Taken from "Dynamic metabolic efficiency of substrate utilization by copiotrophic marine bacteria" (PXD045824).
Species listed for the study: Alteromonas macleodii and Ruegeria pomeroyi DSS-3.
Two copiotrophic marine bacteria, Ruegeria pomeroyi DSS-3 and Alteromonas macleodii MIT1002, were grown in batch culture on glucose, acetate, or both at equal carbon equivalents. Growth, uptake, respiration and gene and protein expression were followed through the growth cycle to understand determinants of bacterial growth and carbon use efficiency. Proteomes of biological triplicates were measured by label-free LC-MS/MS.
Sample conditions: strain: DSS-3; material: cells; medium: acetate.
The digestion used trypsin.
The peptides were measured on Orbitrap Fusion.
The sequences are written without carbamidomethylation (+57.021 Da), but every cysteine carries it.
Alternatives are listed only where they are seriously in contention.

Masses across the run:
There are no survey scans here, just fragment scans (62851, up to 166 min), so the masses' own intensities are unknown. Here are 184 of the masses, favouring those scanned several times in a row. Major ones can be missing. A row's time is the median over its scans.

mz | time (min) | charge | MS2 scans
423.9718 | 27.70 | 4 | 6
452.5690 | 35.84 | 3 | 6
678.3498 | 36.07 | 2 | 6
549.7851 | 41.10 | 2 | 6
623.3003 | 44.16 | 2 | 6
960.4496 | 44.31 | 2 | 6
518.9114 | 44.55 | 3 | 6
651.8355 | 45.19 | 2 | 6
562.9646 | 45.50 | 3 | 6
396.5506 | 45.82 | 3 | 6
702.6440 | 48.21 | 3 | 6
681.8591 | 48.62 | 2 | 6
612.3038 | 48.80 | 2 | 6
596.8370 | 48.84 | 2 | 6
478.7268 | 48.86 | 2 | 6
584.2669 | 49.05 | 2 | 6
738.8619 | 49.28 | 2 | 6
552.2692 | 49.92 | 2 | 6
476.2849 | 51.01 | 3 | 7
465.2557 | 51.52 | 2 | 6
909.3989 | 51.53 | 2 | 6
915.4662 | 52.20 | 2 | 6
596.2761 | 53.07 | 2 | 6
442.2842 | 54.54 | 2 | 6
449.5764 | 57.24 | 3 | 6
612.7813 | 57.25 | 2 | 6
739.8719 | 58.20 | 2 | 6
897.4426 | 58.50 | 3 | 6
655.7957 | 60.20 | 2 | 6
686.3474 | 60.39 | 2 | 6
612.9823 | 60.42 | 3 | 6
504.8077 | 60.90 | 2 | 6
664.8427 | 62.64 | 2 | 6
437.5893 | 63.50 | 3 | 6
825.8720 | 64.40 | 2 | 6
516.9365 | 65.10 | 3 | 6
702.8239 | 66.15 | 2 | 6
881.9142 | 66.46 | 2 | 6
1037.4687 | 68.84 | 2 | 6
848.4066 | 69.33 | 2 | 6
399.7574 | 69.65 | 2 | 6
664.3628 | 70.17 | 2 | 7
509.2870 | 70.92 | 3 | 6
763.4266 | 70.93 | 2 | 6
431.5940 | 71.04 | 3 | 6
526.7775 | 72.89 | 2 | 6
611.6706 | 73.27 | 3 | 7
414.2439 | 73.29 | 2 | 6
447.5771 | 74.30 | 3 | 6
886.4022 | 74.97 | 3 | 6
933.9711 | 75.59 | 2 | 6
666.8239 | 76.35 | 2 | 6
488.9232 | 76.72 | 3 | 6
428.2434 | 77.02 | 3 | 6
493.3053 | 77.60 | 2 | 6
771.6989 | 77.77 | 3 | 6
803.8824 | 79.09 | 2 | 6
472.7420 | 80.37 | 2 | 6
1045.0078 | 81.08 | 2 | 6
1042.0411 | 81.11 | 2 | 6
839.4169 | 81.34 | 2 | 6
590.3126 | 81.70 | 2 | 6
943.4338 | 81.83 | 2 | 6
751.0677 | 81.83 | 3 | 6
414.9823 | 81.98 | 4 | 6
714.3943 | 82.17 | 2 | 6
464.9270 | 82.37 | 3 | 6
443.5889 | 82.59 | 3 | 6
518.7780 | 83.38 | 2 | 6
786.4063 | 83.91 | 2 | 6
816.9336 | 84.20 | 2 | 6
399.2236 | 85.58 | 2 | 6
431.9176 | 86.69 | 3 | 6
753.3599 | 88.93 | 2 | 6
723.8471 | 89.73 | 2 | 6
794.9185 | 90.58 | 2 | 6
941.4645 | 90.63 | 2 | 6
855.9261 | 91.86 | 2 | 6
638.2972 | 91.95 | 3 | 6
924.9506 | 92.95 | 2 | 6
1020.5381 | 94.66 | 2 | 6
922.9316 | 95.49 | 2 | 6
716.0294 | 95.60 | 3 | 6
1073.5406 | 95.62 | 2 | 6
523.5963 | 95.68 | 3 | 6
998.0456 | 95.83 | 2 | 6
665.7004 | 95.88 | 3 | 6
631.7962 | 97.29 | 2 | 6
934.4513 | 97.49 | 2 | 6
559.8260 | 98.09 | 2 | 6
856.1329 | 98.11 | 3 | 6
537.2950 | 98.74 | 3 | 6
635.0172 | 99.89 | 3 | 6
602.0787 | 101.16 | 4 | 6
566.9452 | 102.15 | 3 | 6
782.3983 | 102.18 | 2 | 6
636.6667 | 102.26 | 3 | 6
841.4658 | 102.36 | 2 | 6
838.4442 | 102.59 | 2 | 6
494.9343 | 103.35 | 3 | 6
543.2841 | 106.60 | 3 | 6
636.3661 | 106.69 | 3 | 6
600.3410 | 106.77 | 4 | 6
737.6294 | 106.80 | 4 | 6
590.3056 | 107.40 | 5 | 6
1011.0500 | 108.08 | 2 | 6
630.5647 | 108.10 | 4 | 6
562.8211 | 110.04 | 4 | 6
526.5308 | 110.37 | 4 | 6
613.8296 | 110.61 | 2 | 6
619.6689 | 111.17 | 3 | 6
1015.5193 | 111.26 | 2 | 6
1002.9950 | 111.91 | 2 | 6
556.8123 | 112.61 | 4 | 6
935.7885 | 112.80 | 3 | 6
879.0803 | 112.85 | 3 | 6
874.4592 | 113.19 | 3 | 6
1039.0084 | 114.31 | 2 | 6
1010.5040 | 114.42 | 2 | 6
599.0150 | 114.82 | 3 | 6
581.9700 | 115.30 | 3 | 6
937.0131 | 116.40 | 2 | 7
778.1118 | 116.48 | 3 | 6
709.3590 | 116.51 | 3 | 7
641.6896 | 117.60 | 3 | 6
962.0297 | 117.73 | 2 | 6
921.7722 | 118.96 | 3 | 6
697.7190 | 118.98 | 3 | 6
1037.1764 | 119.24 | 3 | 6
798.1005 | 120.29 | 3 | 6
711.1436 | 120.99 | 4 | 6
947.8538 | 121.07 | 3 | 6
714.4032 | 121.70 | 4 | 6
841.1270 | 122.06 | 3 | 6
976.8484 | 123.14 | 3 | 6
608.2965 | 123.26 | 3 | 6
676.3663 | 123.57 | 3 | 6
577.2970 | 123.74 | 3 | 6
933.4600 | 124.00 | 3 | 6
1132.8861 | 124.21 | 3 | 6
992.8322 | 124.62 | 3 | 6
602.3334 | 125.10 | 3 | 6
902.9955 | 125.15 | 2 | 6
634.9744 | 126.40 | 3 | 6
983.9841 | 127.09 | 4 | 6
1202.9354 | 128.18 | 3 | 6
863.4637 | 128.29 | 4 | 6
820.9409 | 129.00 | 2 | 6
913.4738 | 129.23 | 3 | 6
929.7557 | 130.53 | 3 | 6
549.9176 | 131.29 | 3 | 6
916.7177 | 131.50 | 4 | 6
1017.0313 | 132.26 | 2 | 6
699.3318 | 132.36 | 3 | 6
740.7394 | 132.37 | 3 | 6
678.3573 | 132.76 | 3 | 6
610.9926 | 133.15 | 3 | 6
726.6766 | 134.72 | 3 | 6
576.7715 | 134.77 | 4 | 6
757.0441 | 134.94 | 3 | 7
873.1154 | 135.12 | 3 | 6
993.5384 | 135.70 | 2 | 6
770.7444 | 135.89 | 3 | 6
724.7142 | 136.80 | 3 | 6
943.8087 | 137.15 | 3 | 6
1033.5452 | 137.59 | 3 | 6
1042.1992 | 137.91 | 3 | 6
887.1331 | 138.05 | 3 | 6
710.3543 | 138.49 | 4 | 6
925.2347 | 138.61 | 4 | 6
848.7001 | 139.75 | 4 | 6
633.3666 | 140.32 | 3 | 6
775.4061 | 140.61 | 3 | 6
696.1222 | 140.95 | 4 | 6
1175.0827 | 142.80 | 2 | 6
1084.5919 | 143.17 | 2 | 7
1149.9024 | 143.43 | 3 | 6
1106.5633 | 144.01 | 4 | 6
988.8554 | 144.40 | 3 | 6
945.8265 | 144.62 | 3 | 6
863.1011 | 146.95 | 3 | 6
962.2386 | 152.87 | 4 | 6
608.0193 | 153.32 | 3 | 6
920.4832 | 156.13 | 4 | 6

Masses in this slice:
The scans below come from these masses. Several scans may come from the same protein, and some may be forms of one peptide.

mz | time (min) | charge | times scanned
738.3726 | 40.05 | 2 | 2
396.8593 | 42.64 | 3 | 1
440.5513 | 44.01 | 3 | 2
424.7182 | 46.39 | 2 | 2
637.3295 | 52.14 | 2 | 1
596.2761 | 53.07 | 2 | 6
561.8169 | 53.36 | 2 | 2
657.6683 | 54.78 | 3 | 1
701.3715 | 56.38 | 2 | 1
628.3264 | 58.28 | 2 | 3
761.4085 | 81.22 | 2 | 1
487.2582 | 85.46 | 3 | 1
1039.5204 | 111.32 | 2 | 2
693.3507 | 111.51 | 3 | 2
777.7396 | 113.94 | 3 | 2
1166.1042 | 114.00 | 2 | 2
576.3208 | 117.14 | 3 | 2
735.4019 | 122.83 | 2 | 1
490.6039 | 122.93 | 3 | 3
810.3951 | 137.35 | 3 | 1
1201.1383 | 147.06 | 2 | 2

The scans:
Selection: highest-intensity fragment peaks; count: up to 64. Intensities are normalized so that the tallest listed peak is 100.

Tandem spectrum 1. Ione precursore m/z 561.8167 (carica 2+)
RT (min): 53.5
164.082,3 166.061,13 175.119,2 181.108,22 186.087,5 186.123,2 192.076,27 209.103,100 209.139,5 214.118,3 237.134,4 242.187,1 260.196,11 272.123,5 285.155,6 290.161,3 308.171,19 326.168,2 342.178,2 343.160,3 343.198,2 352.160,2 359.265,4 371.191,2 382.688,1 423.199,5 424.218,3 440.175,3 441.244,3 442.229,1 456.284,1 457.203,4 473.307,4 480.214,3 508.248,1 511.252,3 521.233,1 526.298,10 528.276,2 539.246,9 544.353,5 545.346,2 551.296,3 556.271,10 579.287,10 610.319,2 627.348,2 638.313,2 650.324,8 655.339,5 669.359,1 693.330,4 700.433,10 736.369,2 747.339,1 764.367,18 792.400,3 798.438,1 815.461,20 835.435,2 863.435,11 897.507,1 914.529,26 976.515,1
Identified fragments:
y2 +IK: 260.20
y3 +V: 359.27
y4 +N: 473.31
y7 +GVA: 700.43
y8 +D: 815.46
y9 +V: 914.53
y10²⁺ +H: 526.30
b2 +AH: 209.10
b3 +V: 308.17
b4 +D: 423.20
b5 +G: 480.21
b6 +V: 579.29
b7 +A: 650.32
b8 +N: 764.37
b8²⁺: 382.69
b9 +V: 863.44
b10 +I: 976.52
y2-H2O: 242.19
y4-NH3: 456.28
y8-NH3: 798.44
y9-NH3: 897.51
b3-H2O: 290.16
b8-NH3: 747.34
a2: 181.11
a6: 551.30
a8: 736.37
a9: 835.44
AN internal: 186.09
NV-CO internal: 186.12
HV-CO internal: 209.14
NV internal: 214.12
HV internal: 237.13
VDG internal: 272.12
VAN internal: 285.16
GVAN internal: 342.18
DGVA internal: 343.16
HVD internal: 352.16
VDGV internal: 371.19
Call: AHVDGVANVIK
Probability correct: 0.99
Source protein: Histidinol-phosphate aminotransferase (hisC, Q5LNM6)

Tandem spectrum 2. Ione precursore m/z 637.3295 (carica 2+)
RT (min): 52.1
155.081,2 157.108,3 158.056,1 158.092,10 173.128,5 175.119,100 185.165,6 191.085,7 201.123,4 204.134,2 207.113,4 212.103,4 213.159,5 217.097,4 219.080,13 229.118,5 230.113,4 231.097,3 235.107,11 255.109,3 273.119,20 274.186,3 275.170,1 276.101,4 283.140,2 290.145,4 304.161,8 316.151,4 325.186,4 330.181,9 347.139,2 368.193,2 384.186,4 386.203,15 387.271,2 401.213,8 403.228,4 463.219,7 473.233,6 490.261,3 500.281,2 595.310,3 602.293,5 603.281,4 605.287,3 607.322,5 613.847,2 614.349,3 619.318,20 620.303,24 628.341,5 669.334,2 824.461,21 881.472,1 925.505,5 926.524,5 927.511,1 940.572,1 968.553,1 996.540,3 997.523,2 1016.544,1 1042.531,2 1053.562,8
Identified fragments:
y1 +R: 175.12
y2 +E: 304.16
y3 +P: 401.21
y4 +V: 500.28
y5 +Q: 628.34
y7 +PV: 824.46
y8 +T: 925.51
y9 +A: 996.54
y10 +G: 1053.56
b2 +M[+15.9949]A: 219.08
b3 +G: 276.10
b4 +A: 347.14
y1-H2O: 157.11
y1-NH3: 158.09
y3-NH3: 384.19
y9-NH3²⁺: 490.26
b2-CH4SO: 155.08
b3-CH4SO: 212.10
b4-CH4SO: 283.14
a2: 191.09
GAT internal: 230.11
PVQ internal: 325.19
Call: M[+15.9949]AGATPVQVPER as its M+2 isotope
Probability correct: 0.99
Source protein: Histidinol-phosphate aminotransferase (hisC, Q5LNM6)

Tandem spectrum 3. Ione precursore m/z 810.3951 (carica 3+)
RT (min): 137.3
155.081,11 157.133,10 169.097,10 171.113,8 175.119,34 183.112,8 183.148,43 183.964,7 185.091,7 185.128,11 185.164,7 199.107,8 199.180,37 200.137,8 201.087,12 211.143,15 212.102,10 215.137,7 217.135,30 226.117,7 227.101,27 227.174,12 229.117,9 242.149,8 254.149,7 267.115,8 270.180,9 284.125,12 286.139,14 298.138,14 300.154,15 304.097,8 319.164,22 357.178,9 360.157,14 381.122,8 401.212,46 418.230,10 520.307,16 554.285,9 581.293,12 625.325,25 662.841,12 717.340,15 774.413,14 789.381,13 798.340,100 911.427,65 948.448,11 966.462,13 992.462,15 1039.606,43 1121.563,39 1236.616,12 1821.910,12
Identified fragments:
y3 +GDK: 319.16
y4 +V: 418.23
y5 +Y: 581.29
y7 +GC: 798.34
y8 +L: 911.43
y10 +PI: 1121.56
b3 +MLD: 360.16
b9: 992.46
a2: 217.14
GGP internal: 212.10
ALG internal: 242.15
LGD internal: 286.14
LDA internal: 300.15
DALG internal: 357.18
GCY internal: 381.12
Call: MLDALGDLYMAGGPILGCYVGDK
Probability correct: 0.90
Source protein: UDP-3-O-acyl-N-acetylglucosamine deacetylase (lpxC, Q5LU53)

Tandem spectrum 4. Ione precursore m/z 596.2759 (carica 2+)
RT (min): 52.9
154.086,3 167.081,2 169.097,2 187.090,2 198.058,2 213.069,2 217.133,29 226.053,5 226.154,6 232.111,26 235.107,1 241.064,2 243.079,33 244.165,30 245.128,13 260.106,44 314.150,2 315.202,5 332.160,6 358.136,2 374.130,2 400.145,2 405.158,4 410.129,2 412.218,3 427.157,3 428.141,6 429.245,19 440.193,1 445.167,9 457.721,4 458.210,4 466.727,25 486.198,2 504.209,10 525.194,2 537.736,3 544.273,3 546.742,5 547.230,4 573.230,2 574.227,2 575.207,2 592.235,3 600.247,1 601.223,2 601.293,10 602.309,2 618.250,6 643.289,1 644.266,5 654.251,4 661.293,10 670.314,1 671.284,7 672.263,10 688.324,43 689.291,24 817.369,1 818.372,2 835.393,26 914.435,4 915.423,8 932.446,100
Identified fragments:
y2 +PK: 244.17
y3 +A: 315.20
y4 +N: 429.25
y5 +D: 544.27
y6 +G: 601.29
y7 +S: 688.32
y8 +F: 835.39
y9 +P: 932.45
y9²⁺: 466.73
y10²⁺ +C: 546.74
b2 +VC: 260.11
y2-H2O: 226.15
y4-NH3: 412.22
y7-H2O: 670.31
y8-NH3: 818.37
y9-H2O: 914.44
y9-NH3: 915.42
y9-H2O²⁺: 457.72
y9-NH3²⁺: 458.21
y10-H2O²⁺: 537.74
a2: 232.11
AP internal: 169.10
PF-CO internal: 217.13
FS internal: 235.11
PF internal: 245.13
PFS-H2O internal: 314.15
PFS internal: 332.16
GDNA internal: 358.14
SGDN internal: 374.13
CPF internal: 405.16
PFSGD internal: 504.21
PFSGDN internal: 618.25
Call: VCPFSGDNAPK
Probability correct: 0.99
Source protein: Small ribosomal subunit protein bS18 (rpsR, Q5LR49)

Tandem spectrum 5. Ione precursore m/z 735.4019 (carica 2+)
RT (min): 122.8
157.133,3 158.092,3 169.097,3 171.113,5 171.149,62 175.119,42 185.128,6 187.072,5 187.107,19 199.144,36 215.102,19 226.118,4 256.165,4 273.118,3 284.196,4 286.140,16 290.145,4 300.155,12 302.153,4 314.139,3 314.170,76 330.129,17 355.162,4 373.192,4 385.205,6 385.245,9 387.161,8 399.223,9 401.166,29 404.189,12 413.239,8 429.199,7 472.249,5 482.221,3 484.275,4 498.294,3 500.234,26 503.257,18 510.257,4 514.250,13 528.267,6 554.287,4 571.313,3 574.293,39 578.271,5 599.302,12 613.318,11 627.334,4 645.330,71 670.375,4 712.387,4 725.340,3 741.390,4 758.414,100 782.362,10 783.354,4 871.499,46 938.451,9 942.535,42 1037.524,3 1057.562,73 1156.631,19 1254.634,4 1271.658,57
Identified fragments:
y1 +R: 175.12
y2 +D: 290.15
y3 +N: 404.19
y4 +V: 503.26
y5 +A: 574.29
y6 +A: 645.33
y7 +L: 758.41
y8 +I: 871.50
y9 +A: 942.54
y10 +D: 1057.56
y11 +V: 1156.63
y12 +D: 1271.66
b2 +VV: 199.14
b3 +D: 314.17
b4 +V: 413.24
b5 +D: 528.27
b6 +A: 599.30
b7 +I: 712.39
y1-NH3: 158.09
y2-NH3: 273.12
y3-NH3: 387.16
y7-NH3: 741.39
y12-NH3: 1254.63
y12-H2O²⁺: 627.33
b5-H2O: 510.26
a2: 171.15
a4: 385.25
AI-CO internal: 157.13
AV internal: 171.11
AI internal: 185.13
DA internal: 187.07
VD-CO internal: 187.11
VD internal: 215.10
LAA internal: 256.17
VDA internal: 286.14
DAI internal: 300.16
DVD internal: 330.13
VDAI internal: 399.22
DVDA internal: 401.17
VDVD internal: 429.20
Call: VVDVDAILAAVNDR
Probability correct: 0.99
Source protein: Histidinol-phosphate aminotransferase (hisC, Q5LNM6)
Probable co-eluting peptide: GMLAVLPQEAGVVGVGFGSAGMR, 3+, precursor 735.05. Ions: b3 302.15, b4 373.19, y6 578.27, y7 725.34, y8 782.36, y10 938.45, y11 1037.52

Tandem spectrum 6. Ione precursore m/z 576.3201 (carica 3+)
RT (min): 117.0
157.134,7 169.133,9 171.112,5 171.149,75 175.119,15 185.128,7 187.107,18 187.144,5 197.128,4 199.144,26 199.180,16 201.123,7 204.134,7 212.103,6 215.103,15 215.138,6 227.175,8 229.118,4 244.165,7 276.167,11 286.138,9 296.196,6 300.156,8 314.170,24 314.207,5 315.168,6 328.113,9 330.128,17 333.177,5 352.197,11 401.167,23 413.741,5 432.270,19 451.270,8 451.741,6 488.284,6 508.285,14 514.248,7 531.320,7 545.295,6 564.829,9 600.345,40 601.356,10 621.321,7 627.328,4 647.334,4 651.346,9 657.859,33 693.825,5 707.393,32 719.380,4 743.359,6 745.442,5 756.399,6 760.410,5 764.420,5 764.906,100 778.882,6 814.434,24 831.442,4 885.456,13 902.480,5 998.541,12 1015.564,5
Compared with scan 5, this peptide measures about 257.15 Da heavier. The peaks in common include scan 5's b2, b3 and y1. Moved by the same mass: that scan's y4 to 760.41 (y6 here), y5 to 831.44 (y7 here), y6 to 902.48 (y8 here), y7 to 1015.56 (y9 here).
Identified fragments:
y1 +R: 175.12
y2 +T: 276.17
y3 +R: 432.27
y6 +VND: 760.41
y7 +A: 831.44
y8 +A: 902.48
y8²⁺: 451.74
y9 +L: 1015.56
y9²⁺: 508.29
y10²⁺ +I: 564.83
y11²⁺ +A: 600.35
y12²⁺ +D: 657.86
y13²⁺ +V: 707.39
y14²⁺ +D: 764.91
y15²⁺ +V: 814.43
b2 +VV: 199.14
b3 +D: 314.17
y8-NH3: 885.46
y9-NH3: 998.54
y14-NH3²⁺: 756.40
a2: 171.15
AI-CO internal: 157.13
AV internal: 171.11
AI internal: 185.13
VD-CO internal: 187.11
IL-CO internal: 199.18
VD internal: 215.10
IL internal: 227.18
VDA internal: 286.14
DAI internal: 300.16
DVD internal: 330.13
DVDA internal: 401.17
Call: VVDVDAILAAVNDRTR
Probability correct: 0.99
Source protein: Histidinol-phosphate aminotransferase (hisC, Q5LNM6)

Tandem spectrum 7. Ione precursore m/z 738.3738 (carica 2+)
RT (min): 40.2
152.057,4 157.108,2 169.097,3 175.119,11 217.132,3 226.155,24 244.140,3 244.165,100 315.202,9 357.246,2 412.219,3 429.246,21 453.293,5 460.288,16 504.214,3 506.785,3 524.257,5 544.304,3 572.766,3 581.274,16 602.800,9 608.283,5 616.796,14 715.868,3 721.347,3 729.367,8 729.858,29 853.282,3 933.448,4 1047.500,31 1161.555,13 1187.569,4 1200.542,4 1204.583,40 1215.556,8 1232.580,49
Compared with scan 4, this peptide measures about 284.20 Da heavier. Shared peaks include that scan's y2, y3 and y4. Shifted by that mass: that scan's b2 to 544.30 (b4 here).
Identified fragments:
y2 +PK: 244.17
y3 +A: 315.20
y4 +N: 429.25
b4: 544.30
b9: 1047.50
b9²⁺: 524.26
b10 +N: 1161.56
b10²⁺: 581.27
b11 +A: 1232.58
b11²⁺: 616.80
y2-H2O: 226.16
y4-NH3: 412.22
b10-NH3²⁺: 572.77
b11-NH3: 1215.56
b11-NH3²⁺: 608.28
a11: 1204.58
precursor-H2O²⁺: 729.37
precursor-NH3²⁺: 729.86
AP internal: 169.10
Call: RKVCPFSGDNAPK
Probability correct: 0.90
Source protein: Small ribosomal subunit protein bS18 (rpsR, Q5LR49)

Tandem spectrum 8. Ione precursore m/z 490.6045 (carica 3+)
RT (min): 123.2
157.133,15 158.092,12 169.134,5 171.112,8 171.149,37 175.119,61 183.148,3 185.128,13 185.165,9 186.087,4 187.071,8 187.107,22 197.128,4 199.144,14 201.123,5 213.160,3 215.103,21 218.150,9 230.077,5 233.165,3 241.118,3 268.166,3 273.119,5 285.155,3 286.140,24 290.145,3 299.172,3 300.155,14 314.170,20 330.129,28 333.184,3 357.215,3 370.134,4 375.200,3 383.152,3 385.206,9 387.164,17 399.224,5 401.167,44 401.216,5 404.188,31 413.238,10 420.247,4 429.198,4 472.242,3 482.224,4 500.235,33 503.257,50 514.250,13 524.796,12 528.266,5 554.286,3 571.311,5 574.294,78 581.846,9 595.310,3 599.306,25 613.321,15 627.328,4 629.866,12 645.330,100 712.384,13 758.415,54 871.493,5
The same neutral mass as scan 5, at another charge and at about the same time. Shared peaks include that scan's y1, y2, y3, y4, y5, y6, y7 and y8.
Identified fragments:
y1 +R: 175.12
y2 +D: 290.15
y3 +N: 404.19
y4 +V: 503.26
y5 +A: 574.29
y6 +A: 645.33
y7 +L: 758.42
y8 +I: 871.49
b2 +VV: 199.14
b3 +D: 314.17
b4 +V: 413.24
b5 +D: 528.27
b6 +A: 599.31
b7 +I: 712.38
y1-NH3: 158.09
y2-NH3: 273.12
y3-NH3: 387.16
a2: 171.15
a6: 571.31
AI-CO internal: 157.13
AV internal: 171.11
AI internal: 185.13
DA internal: 187.07
VD-CO internal: 187.11
VD internal: 215.10
ND internal: 230.08
AVN internal: 285.16
VDA internal: 286.14
DAI internal: 300.16
DVD internal: 330.13
VDAI internal: 399.22
DVDA internal: 401.17
VDVD internal: 429.20
Call: VVDVDAILAAVNDR
Probability correct: 0.99
Source protein: Histidinol-phosphate aminotransferase (hisC, Q5LNM6)

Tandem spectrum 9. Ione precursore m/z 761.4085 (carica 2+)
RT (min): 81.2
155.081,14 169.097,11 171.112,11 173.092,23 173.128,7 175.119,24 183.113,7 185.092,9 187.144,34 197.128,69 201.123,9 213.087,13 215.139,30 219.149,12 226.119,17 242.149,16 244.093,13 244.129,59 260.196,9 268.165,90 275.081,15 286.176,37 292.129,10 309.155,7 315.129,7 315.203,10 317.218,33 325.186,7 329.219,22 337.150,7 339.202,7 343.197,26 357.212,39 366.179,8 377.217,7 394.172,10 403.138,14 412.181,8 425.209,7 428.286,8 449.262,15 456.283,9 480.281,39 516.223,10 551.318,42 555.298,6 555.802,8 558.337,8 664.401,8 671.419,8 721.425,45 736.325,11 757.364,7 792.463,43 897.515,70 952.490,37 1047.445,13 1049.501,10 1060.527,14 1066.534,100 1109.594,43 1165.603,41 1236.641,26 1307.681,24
Identified fragments:
y2 +IK: 260.20
y3 +G: 317.22
y4 +Y: 480.28
y5 +A: 551.32
y6 +I: 664.40
y7 +G: 721.43
y8 +A: 792.46
y9 +C: 952.49
y10 +N: 1066.53
y11 +V: 1165.60
y12 +A: 1236.64
y13 +A: 1307.68
b2 +IT: 215.14
b3 +A: 286.18
b4 +A: 357.21
b5 +V: 456.28
y10-NH3: 1049.50
b2-H2O: 197.13
b3-H2O: 268.17
b4-H2O: 339.20
a2: 187.14
a4: 329.22
a5: 428.29
TA-H2O internal: 155.08
AV internal: 171.11
TA internal: 173.09
TAA-H2O internal: 226.12
AAV internal: 242.15
TAA internal: 244.13
NC internal: 275.08
AYG internal: 292.13
TAAV internal: 343.20
NCAG internal: 403.14
Call: ITAAVNCAGIAYGIK
Probability correct: 0.99
Source protein: 3-hydroxyacyl-CoA dehydrogenase, type II (SPO2487, Q5LQK2)

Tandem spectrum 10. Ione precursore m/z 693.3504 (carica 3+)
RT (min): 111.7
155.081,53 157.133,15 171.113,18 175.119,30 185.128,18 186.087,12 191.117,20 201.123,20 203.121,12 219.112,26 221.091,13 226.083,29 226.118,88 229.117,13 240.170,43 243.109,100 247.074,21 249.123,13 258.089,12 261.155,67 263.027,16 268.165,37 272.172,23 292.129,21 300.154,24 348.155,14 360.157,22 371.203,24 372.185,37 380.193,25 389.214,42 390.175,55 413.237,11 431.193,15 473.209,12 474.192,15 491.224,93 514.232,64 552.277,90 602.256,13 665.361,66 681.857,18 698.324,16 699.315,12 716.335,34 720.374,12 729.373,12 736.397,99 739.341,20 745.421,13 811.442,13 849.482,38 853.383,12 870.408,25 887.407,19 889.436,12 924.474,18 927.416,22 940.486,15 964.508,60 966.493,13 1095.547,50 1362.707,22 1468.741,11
Identified fragments:
y3 +GGK: 261.16
y4 +Q: 389.21
y5 +Y: 552.28
y6 +L: 665.36
y7 +A: 736.40
y8 +I: 849.48
y9 +D: 964.51
y10 +M: 1095.55
y13 +PGI: 1362.71
y13²⁺: 681.86
b2 +NQ: 243.11
b3 +F: 390.18
b4 +T: 491.22
b6 +PQ: 716.34
b8 +PG: 870.41
y4-H2O: 371.20
y4-NH3: 372.19
b2-NH3: 226.08
b4-H2O: 473.21
b6-H2O: 698.32
b6-NH3: 699.32
b8-NH3: 853.38
PG internal: 155.08
IA-CO internal: 157.13
GI internal: 171.11
IA internal: 185.13
QG internal: 186.09
DI-CO internal: 201.12
PQ internal: 226.12
DI internal: 229.12
MD internal: 247.07
FT internal: 249.12
PGI internal: 268.17
YQ internal: 292.13
DIA internal: 300.15
IMD internal: 360.16
PQPG internal: 380.19
DIAL internal: 413.24
MDIA internal: 431.19
PGIMD internal: 514.23
Call: NQFTPQPGIMDIALYQGGK
Probability correct: 0.99
Source protein: Histidinol-phosphate aminotransferase (hisC, Q5LNM6)

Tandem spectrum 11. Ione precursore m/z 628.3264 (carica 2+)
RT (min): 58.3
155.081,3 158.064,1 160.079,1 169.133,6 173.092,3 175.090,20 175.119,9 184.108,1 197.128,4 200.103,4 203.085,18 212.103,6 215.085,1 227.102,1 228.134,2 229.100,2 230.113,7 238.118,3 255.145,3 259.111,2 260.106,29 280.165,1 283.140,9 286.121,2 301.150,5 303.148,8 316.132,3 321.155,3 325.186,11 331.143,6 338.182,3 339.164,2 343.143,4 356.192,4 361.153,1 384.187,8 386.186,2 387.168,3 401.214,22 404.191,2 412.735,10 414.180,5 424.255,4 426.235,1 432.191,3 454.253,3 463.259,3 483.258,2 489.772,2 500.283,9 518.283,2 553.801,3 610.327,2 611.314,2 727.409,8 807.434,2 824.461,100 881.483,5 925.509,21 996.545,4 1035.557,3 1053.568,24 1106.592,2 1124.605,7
Identified fragments:
y1 +R: 175.12
y3 +PE: 401.21
y4 +V: 500.28
y6 +VQ: 727.41
y7 +P: 824.46
y7²⁺: 412.74
y8 +T: 925.51
y8²⁺: 463.26
y9 +A: 996.55
y10 +G: 1053.57
y11 +A: 1124.61
b2 +MA: 203.09
b3 +G: 260.11
b4 +A: 331.14
b5 +T: 432.19
y3-NH3: 384.19
y4-NH3: 483.26
y5-H2O: 610.33
y5-NH3: 611.31
y7-NH3: 807.43
y8-H2O²⁺: 454.25
y9-H2O²⁺: 489.77
y10-H2O: 1035.56
y10-H2O²⁺: 518.28
y11-H2O: 1106.59
y11-H2O²⁺: 553.80
b5-H2O: 414.18
a2: 175.09
a4: 303.15
AT-H2O internal: 155.08
PV-CO internal: 169.13
AT internal: 173.09
PV internal: 197.13
AGA internal: 200.10
GAT-H2O internal: 212.10
PE internal: 227.10
VQ internal: 228.13
GAT internal: 230.11
AGAT internal: 301.15
PVQ internal: 325.19
PVQV internal: 424.26
TPVQ internal: 426.24
Call: MAGATPVQVPER
Probability correct: 0.99
Source protein: Histidinol-phosphate aminotransferase (hisC, Q5LNM6)

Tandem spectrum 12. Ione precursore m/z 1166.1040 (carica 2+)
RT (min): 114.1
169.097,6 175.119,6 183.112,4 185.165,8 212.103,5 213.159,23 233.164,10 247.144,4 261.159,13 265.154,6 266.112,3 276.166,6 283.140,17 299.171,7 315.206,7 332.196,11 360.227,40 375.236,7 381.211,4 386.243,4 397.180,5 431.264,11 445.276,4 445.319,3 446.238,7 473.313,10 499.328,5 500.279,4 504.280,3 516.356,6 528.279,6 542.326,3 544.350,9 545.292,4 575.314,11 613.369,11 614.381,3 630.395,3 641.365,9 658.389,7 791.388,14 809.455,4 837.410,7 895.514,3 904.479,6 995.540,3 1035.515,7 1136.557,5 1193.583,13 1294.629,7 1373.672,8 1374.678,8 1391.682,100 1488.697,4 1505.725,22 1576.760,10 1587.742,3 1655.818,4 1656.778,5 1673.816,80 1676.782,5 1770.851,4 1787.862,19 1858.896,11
Identified fragments:
y1 +R: 175.12
y2 +T: 276.17
y3 +V: 375.24
y4 +E: 504.28
y5 +A: 575.31
y7 +SE: 791.39
y8 +I: 904.48
y9 +M: 1035.52
y10 +T: 1136.56
y11 +G: 1193.58
y12 +T: 1294.63
y13 +P: 1391.68
y14 +N: 1505.73
y15 +A: 1576.76
y16 +P: 1673.82
y16²⁺: 837.41
y17 +N: 1787.86
y18 +A: 1858.90
b2 +LV: 213.16
b3 +F: 360.23
b4 +L: 473.31
b5 +A: 544.35
b6 +N: 658.39
y13-H2O: 1373.67
y14-NH3: 1488.70
y16-H2O: 1655.82
y16-NH3: 1656.78
b6-NH3: 641.37
b8-NH3: 809.46
a2: 185.17
a4: 445.32
a5: 516.36
a6: 630.40
PA internal: 169.10
NP internal: 212.10
FL-CO internal: 233.16
VF internal: 247.14
FL internal: 261.16
ANP internal: 283.14
LAN internal: 299.17
FLA internal: 332.20
NPAN internal: 397.18
VFLA internal: 431.26
FLAN internal: 446.24
y13-H2O M+1: 1374.68
Call: LVFLANPANPTGTMISEAEVTR
Probability correct: 0.99
Source protein: Histidinol-phosphate aminotransferase (hisC, Q5LNM6)

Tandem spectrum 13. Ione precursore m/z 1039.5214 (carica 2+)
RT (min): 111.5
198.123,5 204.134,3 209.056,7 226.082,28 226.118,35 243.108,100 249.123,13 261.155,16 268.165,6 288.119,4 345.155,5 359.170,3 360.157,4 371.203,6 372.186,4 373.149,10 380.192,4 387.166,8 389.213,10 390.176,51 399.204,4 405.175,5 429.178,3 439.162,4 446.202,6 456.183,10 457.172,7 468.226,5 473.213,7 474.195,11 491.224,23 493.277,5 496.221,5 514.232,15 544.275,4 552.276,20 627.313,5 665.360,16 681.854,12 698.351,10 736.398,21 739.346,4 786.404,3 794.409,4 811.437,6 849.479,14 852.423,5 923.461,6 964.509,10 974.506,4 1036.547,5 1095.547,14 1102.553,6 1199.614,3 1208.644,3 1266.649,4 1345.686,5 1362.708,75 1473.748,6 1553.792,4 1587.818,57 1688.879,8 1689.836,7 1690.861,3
The same neutral mass as scan 10, at another charge and at about the same time. Recurring here: scan 10's y5, y6, y7, y8, y9, y10, y13 and y13²⁺.
Identified fragments:
y2 +GK: 204.13
y3 +G: 261.16
y4 +Q: 389.21
y5 +Y: 552.28
y6 +L: 665.36
y7 +A: 736.40
y8 +I: 849.48
y9 +D: 964.51
y10 +M: 1095.55
y11 +I: 1208.64
y13 +PG: 1362.71
y13²⁺: 681.85
y15 +PQ: 1587.82
y15²⁺: 794.41
y16 +T: 1688.88
b2 +NQ: 243.11
b3 +F: 390.18
b4 +T: 491.22
b15: 1689.84
y4-H2O: 371.20
y4-NH3: 372.19
y13-NH3: 1345.69
y14-NH3: 1473.75
b2-NH3: 226.08
b3-NH3: 373.15
b4-H2O: 473.21
b4-NH3: 474.20
PQ-CO internal: 198.12
PQ internal: 226.12
FT internal: 249.12
PGI internal: 268.17
IMD internal: 360.16
PQPG internal: 380.19
PGIM internal: 399.20
PQPGI internal: 493.28
PGIMD internal: 514.23
PGIMDI internal: 627.31
Call: NQFTPQPGIMDIALYQGGK
Probability correct: 0.99
Source protein: Histidinol-phosphate aminotransferase (hisC, Q5LNM6)

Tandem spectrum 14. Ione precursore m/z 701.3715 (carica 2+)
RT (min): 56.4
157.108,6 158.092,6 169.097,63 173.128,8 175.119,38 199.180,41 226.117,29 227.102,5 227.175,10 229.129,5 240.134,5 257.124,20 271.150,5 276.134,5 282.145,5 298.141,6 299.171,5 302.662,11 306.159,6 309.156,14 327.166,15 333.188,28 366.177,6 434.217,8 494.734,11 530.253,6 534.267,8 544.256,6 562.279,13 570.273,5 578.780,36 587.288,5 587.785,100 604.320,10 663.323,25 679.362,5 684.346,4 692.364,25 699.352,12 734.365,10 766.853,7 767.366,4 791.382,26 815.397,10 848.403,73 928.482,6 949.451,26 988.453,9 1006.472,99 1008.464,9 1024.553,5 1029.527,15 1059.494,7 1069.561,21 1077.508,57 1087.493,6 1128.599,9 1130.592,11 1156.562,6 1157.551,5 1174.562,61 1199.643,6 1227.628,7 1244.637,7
Identified fragments:
y1 +R: 175.12
y2 +M: 306.16
y3 +Q: 434.22
y4 +Q: 562.28
y5 +T: 663.32
y6 +A: 734.37
y7 +G: 791.38
y8 +G: 848.40
y9 +T: 949.45
y10 +G: 1006.47
y11 +A: 1077.51
y12 +P: 1174.56
y12²⁺: 587.79
b2 +LI: 227.18
y1-H2O: 157.11
y1-NH3: 158.09
y10-H2O: 988.45
y10-H2O²⁺: 494.73
y11-H2O: 1059.49
y11-H2O²⁺: 530.25
y12-H2O: 1156.56
y12-H2O²⁺: 578.78
a2: 199.18
PA internal: 169.10
PAG internal: 226.12
QQ-CO internal: 229.13
QQ internal: 257.12
PAGT internal: 327.17
Call: LIPAGTGGATQQMR as its M+1 isotope
Probability correct: 0.90
Source protein: DNA-directed RNA polymerase subunit beta' (rpoC, Q5LMQ6)

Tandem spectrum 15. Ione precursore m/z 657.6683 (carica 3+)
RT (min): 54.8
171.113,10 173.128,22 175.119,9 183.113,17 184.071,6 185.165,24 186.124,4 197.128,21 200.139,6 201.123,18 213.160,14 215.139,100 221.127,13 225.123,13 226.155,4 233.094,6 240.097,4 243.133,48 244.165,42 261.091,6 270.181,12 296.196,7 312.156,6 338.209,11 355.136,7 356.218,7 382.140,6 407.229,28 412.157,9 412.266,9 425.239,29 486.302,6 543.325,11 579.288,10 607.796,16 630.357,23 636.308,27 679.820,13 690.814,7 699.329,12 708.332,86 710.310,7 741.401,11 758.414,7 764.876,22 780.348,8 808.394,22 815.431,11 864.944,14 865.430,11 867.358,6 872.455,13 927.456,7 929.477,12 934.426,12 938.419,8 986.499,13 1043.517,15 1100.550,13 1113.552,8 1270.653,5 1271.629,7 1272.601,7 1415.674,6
Identified fragments:
y2 +PK: 244.17
y5 +GGK: 486.30
y6 +G: 543.33
y7 +S: 630.36
y9 +GA: 758.41
y10 +G: 815.43
y11 +G: 872.46
y12 +G: 929.48
y13 +G: 986.50
y14 +G: 1043.52
y15 +G: 1100.55
y16²⁺ +G: 579.29
y17²⁺ +G: 607.80
y18²⁺ +G: 636.31
y19²⁺ +S: 679.82
y20 +G: 1415.67
y20²⁺: 708.33
y21²⁺ +I: 764.88
y22²⁺ +S: 808.39
y23²⁺ +L: 864.94
b2 +EI: 243.13
b3 +L: 356.22
y2-H2O: 226.16
y20-H2O²⁺: 699.33
b2-H2O: 225.12
b3-H2O: 338.21
b4-H2O: 425.24
a2: 215.14
IG internal: 171.11
LS-CO internal: 173.13
LS-H2O internal: 183.11
GK internal: 186.12
LS internal: 201.12
Call: EILSIGSGGGGGGGGGGASGGGKPK
Probability correct: 0.99
Source protein: R body protein RebB-like protein (SPOA0393, Q5LKI8)

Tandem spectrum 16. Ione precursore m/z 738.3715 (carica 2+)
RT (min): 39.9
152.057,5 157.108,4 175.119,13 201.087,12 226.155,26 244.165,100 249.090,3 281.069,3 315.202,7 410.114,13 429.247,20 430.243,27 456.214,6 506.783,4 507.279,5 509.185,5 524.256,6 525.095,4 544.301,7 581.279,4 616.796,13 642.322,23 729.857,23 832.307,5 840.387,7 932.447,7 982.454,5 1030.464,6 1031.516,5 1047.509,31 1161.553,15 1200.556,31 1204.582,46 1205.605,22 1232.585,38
The same precursor as scan 7 and at about the same time. Shared peaks include that scan's b9²⁺, b10, b10²⁺, b11, b11²⁺, y2, y3 and y4.
Identified fragments:
y2 +PK: 244.17
y3 +A: 315.20
y4 +N: 429.25
y9: 932.45
b4: 544.30
b9: 1047.51
b9²⁺: 524.26
b10 +N: 1161.55
b10²⁺: 581.28
b11 +A: 1232.59
b11²⁺: 616.80
y2-H2O: 226.16
a11: 1204.58
precursor-NH3²⁺: 729.86
Call: RKVCPFSGDNAPK
Probability correct: 0.90
Source protein: Small ribosomal subunit protein bS18 (rpsR, Q5LR49)

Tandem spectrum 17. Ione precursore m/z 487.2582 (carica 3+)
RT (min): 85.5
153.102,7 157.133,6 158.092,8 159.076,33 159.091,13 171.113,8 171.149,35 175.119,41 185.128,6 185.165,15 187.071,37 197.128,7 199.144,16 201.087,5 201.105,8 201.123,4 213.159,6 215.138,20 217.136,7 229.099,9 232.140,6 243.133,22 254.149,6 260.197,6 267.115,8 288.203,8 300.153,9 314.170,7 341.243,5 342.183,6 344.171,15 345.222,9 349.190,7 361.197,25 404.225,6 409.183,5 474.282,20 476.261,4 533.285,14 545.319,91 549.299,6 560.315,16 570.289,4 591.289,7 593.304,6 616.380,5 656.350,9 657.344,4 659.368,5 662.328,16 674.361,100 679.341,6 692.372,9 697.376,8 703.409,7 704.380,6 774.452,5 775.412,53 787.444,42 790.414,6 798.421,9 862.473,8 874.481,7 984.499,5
Identified fragments: no assignments
Call: unassigned
Several fragments fit a peptide of similar m/z: VAEQAALASASLIGR, 3+, precursor 486.28. Ions: b2 171.11, y1 175.12, y2 232.14, b3 300.15, y3 345.22, b6 570.29, y6 616.38, y7 703.41, y8 774.45

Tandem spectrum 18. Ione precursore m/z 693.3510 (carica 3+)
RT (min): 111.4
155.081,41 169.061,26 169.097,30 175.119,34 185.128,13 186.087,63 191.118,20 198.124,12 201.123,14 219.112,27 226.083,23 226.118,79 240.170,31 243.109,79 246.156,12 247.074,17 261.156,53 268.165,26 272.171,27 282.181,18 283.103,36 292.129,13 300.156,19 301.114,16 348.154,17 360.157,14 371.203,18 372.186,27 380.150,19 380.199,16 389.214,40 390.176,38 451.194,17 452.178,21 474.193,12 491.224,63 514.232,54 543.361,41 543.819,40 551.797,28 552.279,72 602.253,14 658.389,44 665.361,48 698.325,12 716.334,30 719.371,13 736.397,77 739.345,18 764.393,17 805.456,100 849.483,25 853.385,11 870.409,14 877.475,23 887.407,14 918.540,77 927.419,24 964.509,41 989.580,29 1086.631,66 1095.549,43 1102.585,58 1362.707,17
The same precursor as scan 10 and at about the same time. Shared peaks include that scan's y4, y5, y6, y7, y8, y9, y10 and y13.
Identified fragments:
y3 +GGK: 261.16
y4 +Q: 389.21
y5 +Y: 552.28
y6 +L: 665.36
y7 +A: 736.40
y8 +I: 849.48
y9 +D: 964.51
y10 +M: 1095.55
y13 +PGI: 1362.71
b2 +NQ: 243.11
b3 +F: 390.18
b4 +T: 491.22
b6 +PQ: 716.33
b8 +PG: 870.41
y4-H2O: 371.20
y4-NH3: 372.19
y7-NH3: 719.37
b2-NH3: 226.08
b4-NH3: 474.19
b6-H2O: 698.33
b8-NH3: 853.39
PGI internal: 268.17
DIA internal: 300.16
IMD internal: 360.16
PGIMD internal: 514.23
Call: NQFTPQPGIMDIALYQGGK
Probability correct: 0.99
Source protein: Histidinol-phosphate aminotransferase (hisC, Q5LNM6)
Probable co-eluting peptide: EGNPALFDALIAR, 2+, precursor 693.87. Ions: y1 175.12, y2 246.16, b3 301.11, y5 543.36, y6 658.39, y7 805.46, y8 918.54, y9 989.58, y10 1086.63

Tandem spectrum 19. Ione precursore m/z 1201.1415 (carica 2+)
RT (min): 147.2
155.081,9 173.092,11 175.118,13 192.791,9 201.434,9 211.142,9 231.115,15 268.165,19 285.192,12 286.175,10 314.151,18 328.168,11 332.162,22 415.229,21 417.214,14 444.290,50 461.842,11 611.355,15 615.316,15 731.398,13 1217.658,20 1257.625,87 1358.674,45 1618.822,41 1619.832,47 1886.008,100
Identified fragments:
y1 +R: 175.12
y11: 1257.63
y12 +T: 1358.67
y14 +FL: 1618.82
b2 +VM: 231.12
b3 +T: 332.16
b3-H2O: 314.15
PG internal: 155.08
LP internal: 211.14
PGI internal: 268.17
TIA internal: 286.18
PGIF internal: 415.23
MTIA internal: 417.21
y14 M+1: 1619.83
Call: VMTIAPGIFLTPMLMGLPDEVR
Probability correct: 0.90
Source protein: 3-hydroxyacyl-CoA dehydrogenase, type II (SPO2487, Q5LQK2)

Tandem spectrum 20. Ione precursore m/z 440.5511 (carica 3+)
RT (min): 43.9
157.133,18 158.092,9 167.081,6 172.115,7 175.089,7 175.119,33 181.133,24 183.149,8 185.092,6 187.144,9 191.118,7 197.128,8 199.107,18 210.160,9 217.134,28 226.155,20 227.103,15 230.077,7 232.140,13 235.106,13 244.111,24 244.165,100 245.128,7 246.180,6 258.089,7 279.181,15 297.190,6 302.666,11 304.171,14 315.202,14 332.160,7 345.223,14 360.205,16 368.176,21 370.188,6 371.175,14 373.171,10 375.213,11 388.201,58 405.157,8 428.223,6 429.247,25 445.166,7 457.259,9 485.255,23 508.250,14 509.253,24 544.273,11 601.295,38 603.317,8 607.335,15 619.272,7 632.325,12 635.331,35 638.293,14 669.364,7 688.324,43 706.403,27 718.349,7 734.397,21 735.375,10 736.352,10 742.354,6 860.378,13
Against scan 4, this peptide measures about 128.09 Da heavier. Shared peaks include that scan's y2, y3, y4, y5, y6 and y7. Moved by the same mass: that scan's b2 to 388.20 (b3 here).
Identified fragments:
y2 +PK: 244.17
y3 +A: 315.20
y4 +N: 429.25
y5 +D: 544.27
y6 +G: 601.30
y7 +S: 688.32
b3 +KVC: 388.20
b4 +P: 485.26
b5 +F: 632.33
y2-H2O: 226.16
y3-H2O: 297.19
b2-H2O: 210.16
b3-H2O: 370.19
b3-NH3: 371.18
a3: 360.21
a4: 457.26
PFS internal: 332.16
CPF internal: 405.16
Call: KVCPFSGDNAPK
Probability correct: 0.99
Source protein: Small ribosomal subunit protein bS18 (rpsR, Q5LR49)

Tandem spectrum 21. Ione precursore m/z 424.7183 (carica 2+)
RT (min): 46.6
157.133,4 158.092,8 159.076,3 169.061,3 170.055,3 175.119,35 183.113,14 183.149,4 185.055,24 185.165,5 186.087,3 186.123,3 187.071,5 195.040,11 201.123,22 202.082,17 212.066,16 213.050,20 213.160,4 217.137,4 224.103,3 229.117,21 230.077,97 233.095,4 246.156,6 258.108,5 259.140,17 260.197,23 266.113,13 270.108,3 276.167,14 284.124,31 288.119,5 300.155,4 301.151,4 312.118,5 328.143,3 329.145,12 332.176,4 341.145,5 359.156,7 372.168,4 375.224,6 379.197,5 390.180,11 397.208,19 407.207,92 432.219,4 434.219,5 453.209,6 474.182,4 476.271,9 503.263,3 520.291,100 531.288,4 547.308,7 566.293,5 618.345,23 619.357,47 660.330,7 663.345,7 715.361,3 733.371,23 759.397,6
Identified fragments:
y1 +R: 175.12
y2 +T: 276.17
y3 +M: 407.21
y4 +I: 520.29
y5 +V: 619.36
b2 +DN: 230.08
b3 +V: 329.15
y1-NH3: 158.09
y2-NH3: 259.14
y3-NH3: 390.18
y4-NH3: 503.26
b2-H2O: 212.07
b2-NH3: 213.05
b3-NH3: 312.12
a2: 202.08
a3: 301.15
VI-CO internal: 185.17
VI internal: 213.16
MT internal: 233.10
Call: DNVIMTR
Probability correct: 0.99
Source protein: Histidinol-phosphate aminotransferase (hisC, Q5LNM6)
Probable co-eluting peptide: LDAATDLK, 2+, precursor 423.73. Ions: b2 229.12, y2 260.20, b3 300.16, y3 375.22, y4 476.27, y5 547.31, y6 618.35, y7 733.37

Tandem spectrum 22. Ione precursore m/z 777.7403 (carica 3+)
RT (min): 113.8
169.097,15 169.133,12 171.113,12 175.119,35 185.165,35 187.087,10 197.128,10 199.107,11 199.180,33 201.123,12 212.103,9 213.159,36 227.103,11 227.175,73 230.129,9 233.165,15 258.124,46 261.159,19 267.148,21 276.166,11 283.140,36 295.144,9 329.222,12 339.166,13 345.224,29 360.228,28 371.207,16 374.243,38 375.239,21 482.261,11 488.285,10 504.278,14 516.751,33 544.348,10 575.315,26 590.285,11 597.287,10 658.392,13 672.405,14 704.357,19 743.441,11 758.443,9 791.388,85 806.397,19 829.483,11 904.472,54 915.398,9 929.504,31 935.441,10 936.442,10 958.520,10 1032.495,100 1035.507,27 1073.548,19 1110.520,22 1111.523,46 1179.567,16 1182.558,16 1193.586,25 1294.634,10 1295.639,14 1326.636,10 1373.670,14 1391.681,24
The same neutral mass as scan 12, in a different charge state and at about the same time. Shared peaks include that scan's y4, y5, y7, y8, y9, y11, y12 and y13.
Identified fragments:
y1 +R: 175.12
y2 +T: 276.17
y4 +EV: 504.28
y5 +A: 575.32
y6 +E: 704.36
y7 +S: 791.39
y8 +I: 904.47
y9 +M: 1035.51
y11 +GT: 1193.59
y12 +T: 1294.63
y13 +P: 1391.68
b2 +LV: 213.16
b3 +F: 360.23
b5 +LA: 544.35
b6 +N: 658.39
y13-H2O: 1373.67
a2: 185.17
ANP internal: 283.14
y12 M+1: 1295.64
Call: LVFLANPANPTGTMISEAEVTR
Probability correct: 0.99
Source protein: Histidinol-phosphate aminotransferase (hisC, Q5LNM6)

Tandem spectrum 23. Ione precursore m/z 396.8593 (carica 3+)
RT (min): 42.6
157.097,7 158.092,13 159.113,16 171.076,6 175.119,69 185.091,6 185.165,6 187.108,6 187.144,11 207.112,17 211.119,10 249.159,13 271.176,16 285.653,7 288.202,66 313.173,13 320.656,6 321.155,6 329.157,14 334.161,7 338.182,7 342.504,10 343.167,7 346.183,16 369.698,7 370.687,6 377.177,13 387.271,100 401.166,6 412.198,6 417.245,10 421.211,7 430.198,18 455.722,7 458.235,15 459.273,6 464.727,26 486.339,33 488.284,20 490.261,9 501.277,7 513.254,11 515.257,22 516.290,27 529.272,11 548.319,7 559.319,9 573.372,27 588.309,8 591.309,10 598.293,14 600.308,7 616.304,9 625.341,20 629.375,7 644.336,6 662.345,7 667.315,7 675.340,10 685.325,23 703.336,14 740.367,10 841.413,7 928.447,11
Identified fragments:
y1 +R: 175.12
y2 +L: 288.20
y3 +E: 417.25
y4 +A: 488.28
y5 +H: 625.34
y5²⁺: 313.17
y6 +D: 740.37
y6²⁺: 370.69
y7 +T: 841.41
y7²⁺: 421.21
y8 +S: 928.45
y8²⁺: 464.73
y9²⁺ +P: 513.25
y9³⁺: 342.50
y1-NH3: 158.09
y2-NH3: 271.18
y8-H2O²⁺: 455.72
PSTD internal: 401.17
Call: YPSTDHAELR
Probability correct: 0.99
Source protein: Histidinol-phosphate aminotransferase (hisC, Q5LNM6)
Probable co-eluting peptide: ARTEGTSVVLR, 3+, precursor 396.89. Ions: y3 387.27, b4 458.24, y4 486.34, b5 515.26, y5 573.37, b6 616.30, b7 703.34

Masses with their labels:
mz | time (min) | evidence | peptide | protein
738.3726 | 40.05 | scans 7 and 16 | RKVCPFSGDNAPK | rpsR
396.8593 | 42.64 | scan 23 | YPSTDHAELR | hisC
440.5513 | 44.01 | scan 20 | KVCPFSGDNAPK | rpsR
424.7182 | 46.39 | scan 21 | DNVIMTR | hisC
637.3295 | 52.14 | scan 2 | M[+15.9949]AGATPVQVPER as its M+2 isotope | hisC
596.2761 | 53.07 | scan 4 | VCPFSGDNAPK | rpsR
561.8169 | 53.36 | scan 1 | AHVDGVANVIK | hisC
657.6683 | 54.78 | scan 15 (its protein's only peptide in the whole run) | EILSIGSGGGGGGGGGGASGGGKPK | R body protein RebB-like protein (Q5LKI8) (rests on one peptide)
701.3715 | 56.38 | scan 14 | LIPAGTGGATQQMR as its M+1 isotope | rpoC
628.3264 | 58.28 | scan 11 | MAGATPVQVPER | hisC
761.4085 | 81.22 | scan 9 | ITAAVNCAGIAYGIK | 3-hydroxyacyl-CoA dehydrogenase, type II (Q5LQK2)
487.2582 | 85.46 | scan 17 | no label | -
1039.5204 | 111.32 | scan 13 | NQFTPQPGIMDIALYQGGK | hisC
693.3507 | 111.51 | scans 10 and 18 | NQFTPQPGIMDIALYQGGK | hisC
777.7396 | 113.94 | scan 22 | LVFLANPANPTGTMISEAEVTR | hisC
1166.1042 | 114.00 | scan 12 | LVFLANPANPTGTMISEAEVTR | hisC
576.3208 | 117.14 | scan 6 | VVDVDAILAAVNDRTR | hisC
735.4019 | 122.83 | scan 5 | VVDVDAILAAVNDR | hisC
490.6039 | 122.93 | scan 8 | VVDVDAILAAVNDR | hisC
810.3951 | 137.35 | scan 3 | MLDALGDLYMAGGPILGCYVGDK | lpxC
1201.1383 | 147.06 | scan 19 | VMTIAPGIFLTPMLMGLPDEVR | 3-hydroxyacyl-CoA dehydrogenase, type II (Q5LQK2)

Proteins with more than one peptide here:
- Scans 1, 2, 5, 6, 8, 10, 11, 12, 13, 18, 21, 22 and 23: 8 peptides of Histidinol-phosphate aminotransferase (hisC, Q5LNM6). These scans cover residues 2-31, 59-68, 122-133, 136-173 and 208-214 of its 361 residues.
- Scans 4, 7, 16 and 20: 3 peptides of Small ribosomal subunit protein bS18 (rpsR, Q5LR49). These scans cover residues 10-22 of its 75 residues.
- Scans 9 and 19: 2 peptides of 3-hydroxyacyl-CoA dehydrogenase, type II (SPO2487, Q5LQK2). These scans cover residues 78-92 and 184-205 of its 251 residues.